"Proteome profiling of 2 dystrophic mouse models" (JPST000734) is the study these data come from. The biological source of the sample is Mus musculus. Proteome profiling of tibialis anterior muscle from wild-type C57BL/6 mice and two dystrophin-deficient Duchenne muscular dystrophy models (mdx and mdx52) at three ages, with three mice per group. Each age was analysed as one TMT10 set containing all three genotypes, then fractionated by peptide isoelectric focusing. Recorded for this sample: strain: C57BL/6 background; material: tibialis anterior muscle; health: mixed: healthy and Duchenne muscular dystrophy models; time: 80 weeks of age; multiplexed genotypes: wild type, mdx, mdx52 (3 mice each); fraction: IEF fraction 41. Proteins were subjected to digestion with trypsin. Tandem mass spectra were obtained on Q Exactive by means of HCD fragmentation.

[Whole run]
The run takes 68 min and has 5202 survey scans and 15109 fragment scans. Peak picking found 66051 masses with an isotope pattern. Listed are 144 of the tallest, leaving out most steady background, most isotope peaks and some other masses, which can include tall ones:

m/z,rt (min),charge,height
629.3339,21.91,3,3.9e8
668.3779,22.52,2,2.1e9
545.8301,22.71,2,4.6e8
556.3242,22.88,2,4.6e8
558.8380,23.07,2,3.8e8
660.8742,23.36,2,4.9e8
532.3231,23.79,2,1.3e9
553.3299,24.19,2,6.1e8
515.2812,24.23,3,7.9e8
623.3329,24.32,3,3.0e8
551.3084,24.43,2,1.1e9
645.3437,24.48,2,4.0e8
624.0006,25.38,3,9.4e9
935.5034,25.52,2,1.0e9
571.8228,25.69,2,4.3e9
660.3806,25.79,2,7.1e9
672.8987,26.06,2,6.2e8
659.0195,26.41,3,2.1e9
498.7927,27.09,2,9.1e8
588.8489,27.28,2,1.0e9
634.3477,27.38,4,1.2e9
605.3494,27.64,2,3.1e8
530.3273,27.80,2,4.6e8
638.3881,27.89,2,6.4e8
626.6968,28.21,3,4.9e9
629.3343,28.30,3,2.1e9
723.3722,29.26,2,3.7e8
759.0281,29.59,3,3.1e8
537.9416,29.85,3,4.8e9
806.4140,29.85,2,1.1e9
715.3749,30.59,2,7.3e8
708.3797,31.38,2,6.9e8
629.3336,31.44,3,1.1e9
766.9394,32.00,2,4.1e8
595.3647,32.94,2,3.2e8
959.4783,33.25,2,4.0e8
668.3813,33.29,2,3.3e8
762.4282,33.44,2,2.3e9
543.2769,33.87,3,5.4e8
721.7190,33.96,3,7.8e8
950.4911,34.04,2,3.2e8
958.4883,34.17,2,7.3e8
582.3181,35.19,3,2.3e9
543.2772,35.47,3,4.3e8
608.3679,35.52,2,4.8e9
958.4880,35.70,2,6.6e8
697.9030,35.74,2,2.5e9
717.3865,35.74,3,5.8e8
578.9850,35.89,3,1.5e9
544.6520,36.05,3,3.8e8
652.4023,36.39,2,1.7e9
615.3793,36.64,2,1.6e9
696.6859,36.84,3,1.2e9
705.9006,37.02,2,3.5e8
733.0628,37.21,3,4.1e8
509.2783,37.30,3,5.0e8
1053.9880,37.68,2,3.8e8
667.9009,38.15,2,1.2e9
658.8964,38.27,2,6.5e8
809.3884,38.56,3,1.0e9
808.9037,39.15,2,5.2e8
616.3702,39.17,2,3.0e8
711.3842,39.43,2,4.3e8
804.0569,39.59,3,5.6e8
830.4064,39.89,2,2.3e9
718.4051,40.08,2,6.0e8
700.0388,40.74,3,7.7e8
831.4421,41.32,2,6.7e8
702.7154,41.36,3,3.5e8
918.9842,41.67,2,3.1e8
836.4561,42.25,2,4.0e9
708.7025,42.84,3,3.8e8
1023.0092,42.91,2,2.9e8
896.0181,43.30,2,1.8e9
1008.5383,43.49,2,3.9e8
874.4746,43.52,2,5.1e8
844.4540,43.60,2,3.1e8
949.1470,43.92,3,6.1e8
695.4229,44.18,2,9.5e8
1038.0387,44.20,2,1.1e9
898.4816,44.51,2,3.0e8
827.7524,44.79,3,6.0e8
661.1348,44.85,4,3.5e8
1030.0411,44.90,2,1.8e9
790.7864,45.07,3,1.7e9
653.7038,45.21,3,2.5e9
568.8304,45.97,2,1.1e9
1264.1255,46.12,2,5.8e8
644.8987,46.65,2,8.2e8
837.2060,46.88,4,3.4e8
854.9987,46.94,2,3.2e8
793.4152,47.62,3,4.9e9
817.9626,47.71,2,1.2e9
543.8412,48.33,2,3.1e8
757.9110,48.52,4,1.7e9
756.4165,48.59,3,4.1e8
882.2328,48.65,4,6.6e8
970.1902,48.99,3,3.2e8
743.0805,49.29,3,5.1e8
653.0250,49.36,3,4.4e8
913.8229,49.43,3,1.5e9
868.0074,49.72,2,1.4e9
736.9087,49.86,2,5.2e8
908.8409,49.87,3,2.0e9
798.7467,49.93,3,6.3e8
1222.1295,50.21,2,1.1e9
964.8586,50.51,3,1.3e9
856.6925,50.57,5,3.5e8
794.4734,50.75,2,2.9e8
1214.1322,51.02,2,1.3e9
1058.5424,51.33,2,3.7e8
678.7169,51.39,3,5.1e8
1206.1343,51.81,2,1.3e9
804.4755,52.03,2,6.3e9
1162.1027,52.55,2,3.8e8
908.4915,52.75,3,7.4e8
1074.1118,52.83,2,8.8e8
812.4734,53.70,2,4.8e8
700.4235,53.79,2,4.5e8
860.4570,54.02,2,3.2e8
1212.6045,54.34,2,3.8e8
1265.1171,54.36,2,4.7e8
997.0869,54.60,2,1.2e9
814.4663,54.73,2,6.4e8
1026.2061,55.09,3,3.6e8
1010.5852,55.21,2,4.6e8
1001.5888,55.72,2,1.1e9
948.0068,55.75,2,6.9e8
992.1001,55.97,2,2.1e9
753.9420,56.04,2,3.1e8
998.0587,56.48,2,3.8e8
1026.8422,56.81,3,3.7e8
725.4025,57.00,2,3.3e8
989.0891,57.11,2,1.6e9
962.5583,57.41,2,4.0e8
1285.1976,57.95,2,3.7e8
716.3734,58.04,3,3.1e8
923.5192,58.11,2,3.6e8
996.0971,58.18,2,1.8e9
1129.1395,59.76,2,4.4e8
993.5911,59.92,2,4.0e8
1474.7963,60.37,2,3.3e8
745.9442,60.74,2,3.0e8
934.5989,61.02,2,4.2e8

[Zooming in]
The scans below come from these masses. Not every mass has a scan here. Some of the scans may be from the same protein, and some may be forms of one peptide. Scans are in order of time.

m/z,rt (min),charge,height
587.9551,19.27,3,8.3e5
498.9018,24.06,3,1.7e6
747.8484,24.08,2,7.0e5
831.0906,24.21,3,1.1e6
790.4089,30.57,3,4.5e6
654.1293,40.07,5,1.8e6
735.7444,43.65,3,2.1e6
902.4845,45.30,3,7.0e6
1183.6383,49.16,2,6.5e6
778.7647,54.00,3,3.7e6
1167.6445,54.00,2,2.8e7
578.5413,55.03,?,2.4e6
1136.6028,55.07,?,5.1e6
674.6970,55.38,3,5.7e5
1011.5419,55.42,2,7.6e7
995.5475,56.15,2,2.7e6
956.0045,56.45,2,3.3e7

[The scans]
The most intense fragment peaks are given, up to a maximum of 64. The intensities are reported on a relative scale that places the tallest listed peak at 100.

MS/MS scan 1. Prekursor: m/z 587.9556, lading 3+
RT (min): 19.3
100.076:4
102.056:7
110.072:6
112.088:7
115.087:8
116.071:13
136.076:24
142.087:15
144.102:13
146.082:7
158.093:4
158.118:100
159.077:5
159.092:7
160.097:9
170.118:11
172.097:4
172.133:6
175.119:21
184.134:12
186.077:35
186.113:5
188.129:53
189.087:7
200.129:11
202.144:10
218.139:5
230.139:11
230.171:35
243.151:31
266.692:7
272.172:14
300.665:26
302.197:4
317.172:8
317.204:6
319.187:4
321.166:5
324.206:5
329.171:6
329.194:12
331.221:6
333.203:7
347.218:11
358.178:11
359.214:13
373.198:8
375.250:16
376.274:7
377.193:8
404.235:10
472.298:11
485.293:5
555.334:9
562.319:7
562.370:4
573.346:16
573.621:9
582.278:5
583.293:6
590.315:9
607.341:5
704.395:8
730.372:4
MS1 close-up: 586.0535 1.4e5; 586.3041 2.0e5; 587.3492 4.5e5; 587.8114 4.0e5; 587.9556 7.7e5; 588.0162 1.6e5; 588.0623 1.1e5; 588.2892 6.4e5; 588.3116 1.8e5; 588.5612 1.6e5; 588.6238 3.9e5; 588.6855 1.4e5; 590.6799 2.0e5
Candidates:
* [+229.1629]-SSWRN[+0.9840]ADDDRGPR (85%)
Matched peaks: 112.088 [imm(R-NH3)] | 158.093 [y1-NH3] | 159.092 [imm(W)] | 175.119 [y1] | 230.171 [cleaved tag] | 243.151 [y4++] | 272.172 [y2] | 300.665 [y5++] | 317.204 [b1] | 329.194 [y3] | 358.178 [y6++] | 404.235 [b2] | 485.293 [y4] | 562.319 [a3] | 582.278 [prec-NH3+++] | 583.293 [y5-NH3] | 590.315 [b3]

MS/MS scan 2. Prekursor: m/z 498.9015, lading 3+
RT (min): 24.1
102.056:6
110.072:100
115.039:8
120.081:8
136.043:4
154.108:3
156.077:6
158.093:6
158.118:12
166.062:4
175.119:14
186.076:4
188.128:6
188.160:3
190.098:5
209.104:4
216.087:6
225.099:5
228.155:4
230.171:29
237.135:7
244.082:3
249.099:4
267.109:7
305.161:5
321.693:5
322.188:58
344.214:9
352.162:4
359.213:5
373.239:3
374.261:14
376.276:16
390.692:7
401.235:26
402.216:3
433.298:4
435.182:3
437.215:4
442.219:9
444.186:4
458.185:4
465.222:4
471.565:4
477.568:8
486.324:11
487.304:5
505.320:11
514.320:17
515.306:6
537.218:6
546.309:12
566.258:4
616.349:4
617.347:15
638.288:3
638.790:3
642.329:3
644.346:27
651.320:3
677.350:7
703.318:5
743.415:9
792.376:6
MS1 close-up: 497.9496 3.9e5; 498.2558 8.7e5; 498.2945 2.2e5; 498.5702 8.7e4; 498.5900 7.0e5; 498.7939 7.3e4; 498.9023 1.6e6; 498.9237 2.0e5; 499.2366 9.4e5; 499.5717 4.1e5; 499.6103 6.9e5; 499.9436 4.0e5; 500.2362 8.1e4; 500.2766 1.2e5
Candidates:
* [+229.1629]-NGLM[+31.9898]DHEDFR (90%)
Matched peaks: 102.056 [imm(E)] | 110.072 [imm(H)] | 120.081 [imm(F)] | 158.093 [y1-NH3] | 175.119 [y1] | 230.171 [cleaved tag] | 249.099 [internal HE-H2O] | 267.109 [internal HE] | 305.161 [y2-NH3] | 322.188 [y2] | 344.214 [b1] | 352.162 [y5++] | 373.239 [a2] | 401.235 [b2] | 437.215 [y3] | 465.222 [b6++] | 486.324 [a3] | 514.320 [b3] | 566.258 [y4] | 677.350 [b4] | 703.318 [y5] | 792.376 [b5]

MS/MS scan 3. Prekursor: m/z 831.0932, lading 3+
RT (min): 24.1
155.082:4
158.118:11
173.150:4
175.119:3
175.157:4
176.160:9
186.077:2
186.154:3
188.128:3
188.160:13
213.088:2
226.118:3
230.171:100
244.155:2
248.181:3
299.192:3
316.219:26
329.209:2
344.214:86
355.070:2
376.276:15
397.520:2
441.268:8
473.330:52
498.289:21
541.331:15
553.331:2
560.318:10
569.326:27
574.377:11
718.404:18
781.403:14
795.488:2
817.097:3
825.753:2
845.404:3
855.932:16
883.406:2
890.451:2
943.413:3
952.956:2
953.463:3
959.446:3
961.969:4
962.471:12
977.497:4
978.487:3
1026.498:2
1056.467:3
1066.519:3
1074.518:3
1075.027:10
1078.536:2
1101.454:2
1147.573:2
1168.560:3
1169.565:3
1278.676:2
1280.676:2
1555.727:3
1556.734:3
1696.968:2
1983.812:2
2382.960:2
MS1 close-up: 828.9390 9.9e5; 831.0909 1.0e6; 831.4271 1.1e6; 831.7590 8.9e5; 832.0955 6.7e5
Candidates:
* [+229.1629]-NPGAPN[+0.9840]C[+57.0215]DK[+229.1629]TGC[+57.0215]GETPK[+229.1629] (99%)
Matched peaks: 155.082 [internal PG] | 213.088 [internal PN[+0.9840]] | 226.118 [internal PGA] | 230.171 [cleaved tag] | 316.219 [a1] | 344.214 [b1] | 376.276 [y1] | 441.268 [b2] | 473.330 [y2] | 498.289 [b3] | 541.331 [a4] | 569.326 [b4] | 574.377 [y3] | 718.404 [y9++] | 781.403 [b6] | 845.404 [internal PN[+0.9840]C[+57.0215]DK[+229.1629]] | 855.932 [y11++] | 953.463 [y13-NH3++] | 959.446 [b14++] | 961.969 [y13++] | 977.497 [y7] | 1056.467 [b8] | 1074.518 [y16++] | 1078.536 [y8]

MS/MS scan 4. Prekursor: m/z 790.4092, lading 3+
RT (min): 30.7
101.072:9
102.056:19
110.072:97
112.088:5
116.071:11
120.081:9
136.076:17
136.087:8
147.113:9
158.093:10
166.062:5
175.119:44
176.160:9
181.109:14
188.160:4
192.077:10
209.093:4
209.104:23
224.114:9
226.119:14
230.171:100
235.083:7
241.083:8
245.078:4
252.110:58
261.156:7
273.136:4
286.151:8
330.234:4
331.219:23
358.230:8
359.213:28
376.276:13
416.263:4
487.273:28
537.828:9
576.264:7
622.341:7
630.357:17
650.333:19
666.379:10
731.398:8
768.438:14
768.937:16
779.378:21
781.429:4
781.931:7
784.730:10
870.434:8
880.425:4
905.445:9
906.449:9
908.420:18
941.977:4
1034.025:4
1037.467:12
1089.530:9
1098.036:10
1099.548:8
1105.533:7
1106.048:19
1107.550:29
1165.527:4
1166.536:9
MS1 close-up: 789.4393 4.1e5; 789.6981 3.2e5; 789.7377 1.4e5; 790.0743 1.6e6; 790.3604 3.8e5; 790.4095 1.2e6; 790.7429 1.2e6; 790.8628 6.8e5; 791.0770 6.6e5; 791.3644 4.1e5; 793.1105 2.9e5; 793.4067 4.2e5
Candidates:
* [+229.1629]-EQYEEEME[+14.0157]AK[+229.1629]AE[+14.0157]LQR (80%)
Matched peaks: 101.072 [imm(Q)] | 102.056 [imm(E)] | 112.088 [imm(R-NH3)] | 136.076 [imm(Y)] | 158.093 [y1-NH3] | 175.119 [y1] | 230.171 [cleaved tag] | 286.151 [y2-NH3] | 331.219 [a1] | 359.213 [b1] | 416.263 [y3] | 487.273 [b2] | 622.341 [a3] | 630.357 [y5] | 650.333 [b3] | 731.398 [y10++] | 779.378 [b4] | 784.730 [prec-NH3+++] | 870.434 [b10++] | 880.425 [a5] | 908.420 [b5] | 941.977 [y13++] | 1034.025 [b13++] | 1037.467 [b6] | 1089.530 [b14-NH3++]

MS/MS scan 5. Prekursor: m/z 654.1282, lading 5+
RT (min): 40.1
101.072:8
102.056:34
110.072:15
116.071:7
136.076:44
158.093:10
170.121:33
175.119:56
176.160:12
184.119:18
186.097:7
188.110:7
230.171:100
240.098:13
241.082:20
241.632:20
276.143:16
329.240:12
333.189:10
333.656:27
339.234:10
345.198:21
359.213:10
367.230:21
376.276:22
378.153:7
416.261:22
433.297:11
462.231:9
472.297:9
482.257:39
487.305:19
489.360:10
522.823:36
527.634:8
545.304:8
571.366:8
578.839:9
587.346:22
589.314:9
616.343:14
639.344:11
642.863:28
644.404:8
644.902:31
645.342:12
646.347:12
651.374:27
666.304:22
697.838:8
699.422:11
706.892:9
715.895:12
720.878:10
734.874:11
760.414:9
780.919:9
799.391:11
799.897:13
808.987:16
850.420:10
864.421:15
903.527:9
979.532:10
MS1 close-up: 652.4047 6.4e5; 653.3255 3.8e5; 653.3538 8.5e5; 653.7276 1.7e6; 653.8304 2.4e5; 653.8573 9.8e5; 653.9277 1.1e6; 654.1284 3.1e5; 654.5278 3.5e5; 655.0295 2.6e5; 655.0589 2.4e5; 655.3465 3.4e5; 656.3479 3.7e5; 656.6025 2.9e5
Candidates:
* [+229.1629]-HDC[+57.0215]DLLREQYEEEM[+15.9949]EAK[+229.1629]AELQR (90%)
Matched peaks: 101.072 [imm(Q)] | 102.056 [imm(E)] | 110.072 [imm(H)] | 136.076 [imm(Y)] | 158.093 [y1-NH3] | 175.119 [y1] | 184.119 [b1++] | 230.171 [cleaved tag] | 241.632 [b2++] | 339.234 [a1] | 367.230 [b1] | 416.261 [y3] | 482.257 [b2] | 487.305 [y6++] | 522.823 [y7++] | 545.304 [y4] | 587.346 [y8++] | 616.343 [y5]

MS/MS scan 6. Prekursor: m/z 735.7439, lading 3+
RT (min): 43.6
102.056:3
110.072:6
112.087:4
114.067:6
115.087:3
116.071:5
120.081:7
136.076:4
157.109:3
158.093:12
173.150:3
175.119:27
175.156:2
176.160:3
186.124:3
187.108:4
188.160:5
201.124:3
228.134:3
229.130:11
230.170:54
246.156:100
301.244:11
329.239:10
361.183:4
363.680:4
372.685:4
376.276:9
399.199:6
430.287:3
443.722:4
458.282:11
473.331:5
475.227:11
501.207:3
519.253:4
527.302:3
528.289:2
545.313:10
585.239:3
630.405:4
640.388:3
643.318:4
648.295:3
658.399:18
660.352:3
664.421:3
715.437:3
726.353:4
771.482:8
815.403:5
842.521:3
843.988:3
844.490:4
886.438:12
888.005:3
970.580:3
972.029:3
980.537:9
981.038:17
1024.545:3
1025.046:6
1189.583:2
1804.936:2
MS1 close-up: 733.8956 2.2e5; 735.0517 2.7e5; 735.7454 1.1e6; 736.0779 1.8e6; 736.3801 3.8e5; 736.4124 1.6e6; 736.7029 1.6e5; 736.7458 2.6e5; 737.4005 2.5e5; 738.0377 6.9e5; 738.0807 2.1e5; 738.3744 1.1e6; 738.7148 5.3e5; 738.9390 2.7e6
Candidates:
* [+229.1629]-VESLIAQK[+229.1629]TEESADAR (99%)
Matched peaks: 102.056 [imm(E)] | 112.087 [imm(R-NH3)] | 157.109 [y1-H2O] | 158.093 [y1-NH3] | 175.119 [y1] | 201.124 [internal SL] | 229.130 [y2-NH3] | 230.170 [cleaved tag] | 246.156 [y2] | 301.244 [a1] | 329.239 [b1] | 361.183 [y3] | 430.287 [a2] | 458.282 [b2] | 519.253 [y5] | 527.302 [b3-H2O] | 545.313 [b3] | 630.405 [a4] | 640.388 [b4-H2O] | 648.295 [y6] | 658.399 [b4] | 664.421 [b8++] | 771.482 [b5] | 842.521 [b6] | 843.988 [b11++] | 844.490 [b11++ isotope] | 970.580 [b7] | 972.029 [b14-NH3++] | 980.537 [b14++] | 981.038 [b14++ isotope]

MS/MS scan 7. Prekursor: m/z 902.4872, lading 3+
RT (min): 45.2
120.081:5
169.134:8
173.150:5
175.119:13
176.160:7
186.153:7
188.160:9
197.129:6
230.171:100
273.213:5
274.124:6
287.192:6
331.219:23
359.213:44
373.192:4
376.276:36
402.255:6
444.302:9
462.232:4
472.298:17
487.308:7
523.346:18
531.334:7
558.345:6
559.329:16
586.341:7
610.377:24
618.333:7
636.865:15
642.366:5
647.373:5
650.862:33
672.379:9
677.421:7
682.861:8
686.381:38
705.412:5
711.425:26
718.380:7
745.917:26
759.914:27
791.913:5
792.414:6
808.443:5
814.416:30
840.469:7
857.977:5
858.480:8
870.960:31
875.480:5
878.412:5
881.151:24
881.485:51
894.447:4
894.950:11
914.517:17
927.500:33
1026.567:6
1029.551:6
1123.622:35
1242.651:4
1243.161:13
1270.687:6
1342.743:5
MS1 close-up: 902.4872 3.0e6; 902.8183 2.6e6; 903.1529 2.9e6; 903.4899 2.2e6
Candidates:
* [+229.1629]-ELSM[+15.9949]GDK[+229.1629]EAFPVSETSFK[+229.1629] (99%)
Matched peaks: 120.081 [imm(F)] | 230.171 [cleaved tag] | 331.219 [a1] | 359.213 [b1] | 376.276 [y1] | 444.302 [a2] | 472.298 [b2] | 523.346 [y2] | 531.334 [a3] | 558.345 [internal K[+229.1629]EA] | 559.329 [b3] | 610.377 [y3] | 642.366 [b4-CH4SO] | 682.861 [b8++] | 705.412 [internal K[+229.1629]EAF] | 711.425 [y4] | 718.380 [b9++] | 791.913 [b10++] | 792.414 [b10++ isotope] | 814.416 [b6-CH4SO] | 840.469 [y5] | 878.412 [b6] | 881.151 [prec-CH4SO+++] | 881.485 [prec-CH4SO+++ isotope] | 914.517 [y12++] | 927.500 [y6] | 1026.567 [y7] | 1123.622 [y8] | 1270.687 [y9]

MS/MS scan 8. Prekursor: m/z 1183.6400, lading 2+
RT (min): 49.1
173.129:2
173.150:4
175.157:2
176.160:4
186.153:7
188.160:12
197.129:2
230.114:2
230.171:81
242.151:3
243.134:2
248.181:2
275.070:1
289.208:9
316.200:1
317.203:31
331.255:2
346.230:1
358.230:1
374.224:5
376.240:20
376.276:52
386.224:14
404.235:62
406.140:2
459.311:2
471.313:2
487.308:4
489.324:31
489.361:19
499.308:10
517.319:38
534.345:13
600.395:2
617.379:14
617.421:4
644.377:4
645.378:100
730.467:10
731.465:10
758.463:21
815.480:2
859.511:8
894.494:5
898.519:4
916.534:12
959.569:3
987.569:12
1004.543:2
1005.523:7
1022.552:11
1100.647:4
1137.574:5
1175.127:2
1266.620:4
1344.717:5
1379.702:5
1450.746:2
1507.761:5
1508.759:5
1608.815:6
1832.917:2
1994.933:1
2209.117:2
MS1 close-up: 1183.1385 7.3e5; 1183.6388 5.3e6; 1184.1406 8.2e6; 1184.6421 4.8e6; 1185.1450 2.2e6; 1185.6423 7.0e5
Candidates:
* [+229.1629]-SSIQITGALEDQM[+31.9898]NQLK[+229.1629] (90%)
Matched peaks: 230.114 [internal TGA] | 230.171 [cleaved tag] | 242.151 [internal IQ] | 243.134 [internal LE] | 289.208 [a1] | 317.203 [b1] | 376.240 [a2] | 376.276 [y1] | 386.224 [b2-H2O] | 404.235 [b2] | 406.140 [internal QM[+31.9898]N] | 489.324 [a3] | 489.361 [y2] | 499.308 [b3-H2O] | 517.319 [b3] | 600.395 [y3-NH3] | 617.379 [a4] | 617.421 [y3] | 645.378 [b4] | 730.467 [a5] | 731.465 [y4] | 758.463 [b5] | 859.511 [b6] | 894.494 [y5] | 898.519 [b7-H2O] | 916.534 [b7] | 959.569 [a8] | 987.569 [b8] | 1005.523 [y6-NH3] | 1022.552 [y6] | 1100.647 [b9] | 1137.574 [y7] | 1175.127 [prec-NH3++] | 1266.620 [y8] | 1344.717 [b11] | 1379.702 [y9] | 1450.746 [y10] | 1507.761 [y11] | 1508.759 [y11 isotope] | 1608.815 [y12] | 1832.917 [y14-NH3]

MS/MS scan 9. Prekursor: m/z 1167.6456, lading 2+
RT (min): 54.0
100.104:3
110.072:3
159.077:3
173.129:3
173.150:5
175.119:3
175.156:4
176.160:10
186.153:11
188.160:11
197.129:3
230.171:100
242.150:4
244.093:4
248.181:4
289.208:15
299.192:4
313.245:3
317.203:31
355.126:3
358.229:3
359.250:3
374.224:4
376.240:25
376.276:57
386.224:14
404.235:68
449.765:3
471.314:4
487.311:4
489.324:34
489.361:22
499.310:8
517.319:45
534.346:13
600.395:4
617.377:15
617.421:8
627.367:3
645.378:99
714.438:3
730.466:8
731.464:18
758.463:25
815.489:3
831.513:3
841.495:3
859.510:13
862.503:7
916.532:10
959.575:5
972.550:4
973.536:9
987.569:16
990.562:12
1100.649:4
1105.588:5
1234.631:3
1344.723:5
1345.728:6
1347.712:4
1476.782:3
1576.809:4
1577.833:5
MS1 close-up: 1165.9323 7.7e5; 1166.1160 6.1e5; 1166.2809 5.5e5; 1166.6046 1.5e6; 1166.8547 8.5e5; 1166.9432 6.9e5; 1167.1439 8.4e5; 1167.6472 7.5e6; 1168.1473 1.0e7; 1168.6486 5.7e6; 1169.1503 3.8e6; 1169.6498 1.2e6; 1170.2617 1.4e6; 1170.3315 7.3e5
Relative to scan 8, the neutral mass is about 31.99 Da lighter. Recurring here: that scan's b7, b8, b9, b11, y1, y2, y3 and y4. Shifted by that mass: that scan's y5 to 862.503, y6 to 990.562, y7 to 1105.588, y8 to 1234.631, y9 to 1347.712.
Candidates:
* [+229.1629]-SSIQITGALEDQMNQLK[+229.1629] (99%)
Matched peaks: 159.077 [internal TG] | 230.171 [cleaved tag] | 242.150 [internal IQ] | 244.093 [internal DQ] | 289.208 [a1] | 317.203 [b1] | 359.250 [y1-NH3] | 376.240 [a2] | 376.276 [y1] | 386.224 [b2-H2O] | 404.235 [b2] | 489.324 [a3] | 489.361 [y2] | 499.310 [b3-H2O] | 517.319 [b3] | 600.395 [y3-NH3] | 617.421 [y3] | 627.367 [b4-H2O] | 645.378 [b4] | 714.438 [y4-NH3] | 730.466 [a5] | 731.464 [y4] | 758.463 [b5] | 831.513 [a6] | 841.495 [b6-H2O] | 859.510 [b6] | 862.503 [y5] | 916.532 [b7] | 959.575 [a8] | 973.536 [y6-NH3] | 987.569 [b8] | 990.562 [y6] | 1100.649 [b9] | 1105.588 [y7] | 1234.631 [y8] | 1344.723 [b11] | 1345.728 [b11 isotope] | 1347.712 [y9]

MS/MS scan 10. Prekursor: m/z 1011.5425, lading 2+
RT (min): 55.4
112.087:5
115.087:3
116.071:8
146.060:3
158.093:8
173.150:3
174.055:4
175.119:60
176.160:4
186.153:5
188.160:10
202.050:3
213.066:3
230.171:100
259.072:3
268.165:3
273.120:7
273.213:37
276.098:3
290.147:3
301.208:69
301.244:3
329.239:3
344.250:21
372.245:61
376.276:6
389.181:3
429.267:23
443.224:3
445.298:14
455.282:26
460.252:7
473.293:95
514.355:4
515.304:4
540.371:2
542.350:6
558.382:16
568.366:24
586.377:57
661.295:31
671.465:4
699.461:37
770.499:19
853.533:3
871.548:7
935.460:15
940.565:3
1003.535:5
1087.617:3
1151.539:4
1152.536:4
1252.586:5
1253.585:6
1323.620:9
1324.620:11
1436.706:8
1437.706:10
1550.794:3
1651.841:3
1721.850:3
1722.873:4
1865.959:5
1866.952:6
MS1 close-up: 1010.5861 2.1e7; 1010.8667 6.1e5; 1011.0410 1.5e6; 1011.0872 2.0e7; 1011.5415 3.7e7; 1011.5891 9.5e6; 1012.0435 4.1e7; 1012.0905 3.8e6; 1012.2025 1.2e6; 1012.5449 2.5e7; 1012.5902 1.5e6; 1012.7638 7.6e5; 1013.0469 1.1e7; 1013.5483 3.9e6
Candidates:
* [+229.1629]-AATIIATSEGSLW[+31.9898]GLDR (90%)
Matched peaks: 112.087 [imm(R-NH3)] | 158.093 [y1-NH3] | 175.119 [y1] | 230.171 [cleaved tag] | 273.120 [y2-NH3] | 273.213 [a1] | 276.098 [internal W[+31.9898]G] | 290.147 [y2] | 301.208 [b1] | 344.250 [a2] | 372.245 [b2] | 389.181 [internal LW[+31.9898]G] | 443.224 [y4-NH3] | 445.298 [a3] | 455.282 [b3-H2O] | 460.252 [y4] | 473.293 [b3] | 558.382 [a4] | 568.366 [b4-H2O] | 586.377 [b4] | 661.295 [y5-NH3] | 671.465 [a5] | 699.461 [b5] | 770.499 [b6] | 853.533 [b7-H2O] | 871.548 [b7] | 935.460 [y8] | 940.565 [b8-H2O] | 1087.617 [b9] | 1151.539 [y10] | 1152.536 [y10 isotope] | 1252.586 [y11] | 1253.585 [y11 isotope] | 1323.620 [y12] | 1324.620 [y12 isotope] | 1436.706 [y13] | 1437.706 [y13 isotope]

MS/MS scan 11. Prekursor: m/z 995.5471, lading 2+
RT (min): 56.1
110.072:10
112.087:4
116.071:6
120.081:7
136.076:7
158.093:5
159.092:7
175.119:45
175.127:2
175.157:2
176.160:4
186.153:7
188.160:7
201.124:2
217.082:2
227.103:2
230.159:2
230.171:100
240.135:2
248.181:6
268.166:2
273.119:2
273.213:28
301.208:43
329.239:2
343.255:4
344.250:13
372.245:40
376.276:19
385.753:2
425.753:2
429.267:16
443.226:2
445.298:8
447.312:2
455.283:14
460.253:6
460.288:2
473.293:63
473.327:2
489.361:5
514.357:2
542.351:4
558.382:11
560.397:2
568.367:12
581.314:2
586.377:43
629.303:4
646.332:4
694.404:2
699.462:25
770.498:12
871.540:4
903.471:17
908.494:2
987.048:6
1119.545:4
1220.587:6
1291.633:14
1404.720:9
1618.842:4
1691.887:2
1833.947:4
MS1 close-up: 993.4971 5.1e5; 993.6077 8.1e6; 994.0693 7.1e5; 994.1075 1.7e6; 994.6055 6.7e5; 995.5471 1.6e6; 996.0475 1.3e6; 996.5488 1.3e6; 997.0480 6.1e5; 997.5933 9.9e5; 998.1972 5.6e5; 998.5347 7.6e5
Relative to scan 10, this peptide measures about 31.99 Da lighter. The peaks in common include scan 10's b2, b3, b4, b5, b6, b7, y1 and y4. Moved by the same mass: that scan's y8 to 903.471, y10 to 1119.545, y11 to 1220.587, y12 to 1291.633, y13 to 1404.720.
Candidates:
* [+229.1629]-AATIIATSEGSLWGLDR (99%)
Matched peaks: 112.087 [imm(R-NH3)] | 158.093 [y1-NH3] | 159.092 [imm(W)] | 175.119 [y1] | 201.124 [internal SL] | 217.082 [internal SE] | 230.171 [cleaved tag] | 273.119 [y2-NH3] | 273.213 [a1] | 301.208 [b1] | 344.250 [a2] | 372.245 [b2] | 443.226 [y4-NH3] | 445.298 [a3] | 455.283 [b3-H2O] | 460.253 [y4] | 473.293 [b3] | 558.382 [a4] | 568.367 [b4-H2O] | 586.377 [b4] | 629.303 [y5-NH3] | 646.332 [y5] | 699.462 [b5] | 770.498 [b6] | 871.540 [b7] | 903.471 [y8] | 1119.545 [y10] | 1220.587 [y11] | 1291.633 [y12] | 1404.720 [y13] | 1618.842 [y15]

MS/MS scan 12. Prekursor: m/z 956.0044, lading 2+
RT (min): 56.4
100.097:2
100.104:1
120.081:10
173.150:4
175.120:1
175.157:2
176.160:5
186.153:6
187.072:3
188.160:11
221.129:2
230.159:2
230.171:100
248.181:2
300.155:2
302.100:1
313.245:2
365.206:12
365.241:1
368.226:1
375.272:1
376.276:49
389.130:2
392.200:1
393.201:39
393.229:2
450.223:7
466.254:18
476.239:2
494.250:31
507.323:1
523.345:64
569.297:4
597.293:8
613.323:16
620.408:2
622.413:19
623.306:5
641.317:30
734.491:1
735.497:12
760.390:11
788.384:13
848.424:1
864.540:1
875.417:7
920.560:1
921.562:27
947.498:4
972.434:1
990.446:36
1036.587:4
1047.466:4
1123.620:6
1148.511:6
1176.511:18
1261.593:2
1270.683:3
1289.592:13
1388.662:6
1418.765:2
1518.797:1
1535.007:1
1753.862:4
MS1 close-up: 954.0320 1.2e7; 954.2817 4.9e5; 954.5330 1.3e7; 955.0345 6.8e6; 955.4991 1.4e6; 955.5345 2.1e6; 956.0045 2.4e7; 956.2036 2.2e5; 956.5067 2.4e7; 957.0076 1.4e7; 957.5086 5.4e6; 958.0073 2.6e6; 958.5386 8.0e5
Candidates:
* [+229.1629]-M[+31.9898]TFFSDGELVFK[+229.1629] (90%)
Matched peaks: 120.081 [imm(F)] | 187.072 [internal GE] | 230.171 [cleaved tag] | 300.155 [internal GEL] | 302.100 [internal DGE] | 365.206 [a1] | 376.276 [y1] | 389.130 [internal SDGE] | 393.201 [b1] | 466.254 [a2] | 476.239 [b2-H2O] | 494.250 [b2] | 523.345 [y2] | 613.323 [a3] | 622.413 [y3] | 623.306 [b3-H2O] | 641.317 [b3] | 735.497 [y4] | 760.390 [a4] | 788.384 [b4] | 864.540 [y5] | 875.417 [b5] | 921.562 [y6] | 947.498 [prec-NH3++] | 972.434 [b6-H2O] | 990.446 [b6] | 1036.587 [y7] | 1047.466 [b7] | 1123.620 [y8] | 1148.511 [a8] | 1176.511 [b8] | 1261.593 [a9] | 1270.683 [y9] | 1289.592 [b9] | 1388.662 [b10] | 1518.797 [y11]

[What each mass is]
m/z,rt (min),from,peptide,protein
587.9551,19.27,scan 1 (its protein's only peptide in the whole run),[+229.1629]-SSWRN[+0.9840]ADDDRGPR,Eif3a (rests on one peptide)
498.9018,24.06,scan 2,[+229.1629]-NGLM[+31.9898]DHEDFR,Actn2
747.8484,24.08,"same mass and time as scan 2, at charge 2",[+229.1629]-NGLM[+31.9898]DHEDFR,Actn2
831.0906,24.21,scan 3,[+229.1629]-NPGAPN[+0.9840]C[+57.0215]DK[+229.1629]TGC[+57.0215]GETPK[+229.1629],Srl
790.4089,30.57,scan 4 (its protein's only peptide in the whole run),[+229.1629]-EQYEEEME[+14.0157]AK[+229.1629]AE[+14.0157]LQR (uncertain),"Myh6, if the peptide is right (rests on one peptide)"
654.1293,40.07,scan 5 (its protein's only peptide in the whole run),[+229.1629]-HDC[+57.0215]DLLREQYEEEM[+15.9949]EAK[+229.1629]AELQR,Myh6 (rests on one peptide)
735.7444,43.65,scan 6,[+229.1629]-VESLIAQK[+229.1629]TEESADAR,Lamb1
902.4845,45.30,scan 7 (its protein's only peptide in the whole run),[+229.1629]-ELSM[+15.9949]GDK[+229.1629]EAFPVSETSFK[+229.1629],Tbc1d1 (rests on one peptide)
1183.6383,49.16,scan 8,[+229.1629]-SSIQITGALEDQM[+31.9898]NQLK[+229.1629],Actn2
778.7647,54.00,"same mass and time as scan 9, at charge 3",[+229.1629]-SSIQITGALEDQMNQLK[+229.1629],Actn2
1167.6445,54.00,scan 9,[+229.1629]-SSIQITGALEDQMNQLK[+229.1629],Actn2
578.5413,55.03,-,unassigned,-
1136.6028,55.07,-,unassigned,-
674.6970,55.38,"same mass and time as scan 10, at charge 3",[+229.1629]-AATIIATSEGSLW[+31.9898]GLDR,Prkar2a
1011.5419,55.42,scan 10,[+229.1629]-AATIIATSEGSLW[+31.9898]GLDR,Prkar2a
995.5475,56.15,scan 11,[+229.1629]-AATIIATSEGSLWGLDR,Prkar2a
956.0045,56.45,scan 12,[+229.1629]-M[+31.9898]TFFSDGELVFK[+229.1629],Srl

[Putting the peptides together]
- Scans 2, 8 and 9: 2 peptides of Alpha-actinin-2 (Actn2, Q9JI91). These scans cover residues 663-679 and 770-779 of its 894 residues.
- Scans 3 and 12: 2 peptides of Sarcalumenin (Srl, Q7TQ48). These scans cover residues 357-368 and 450-466 of its 472 residues.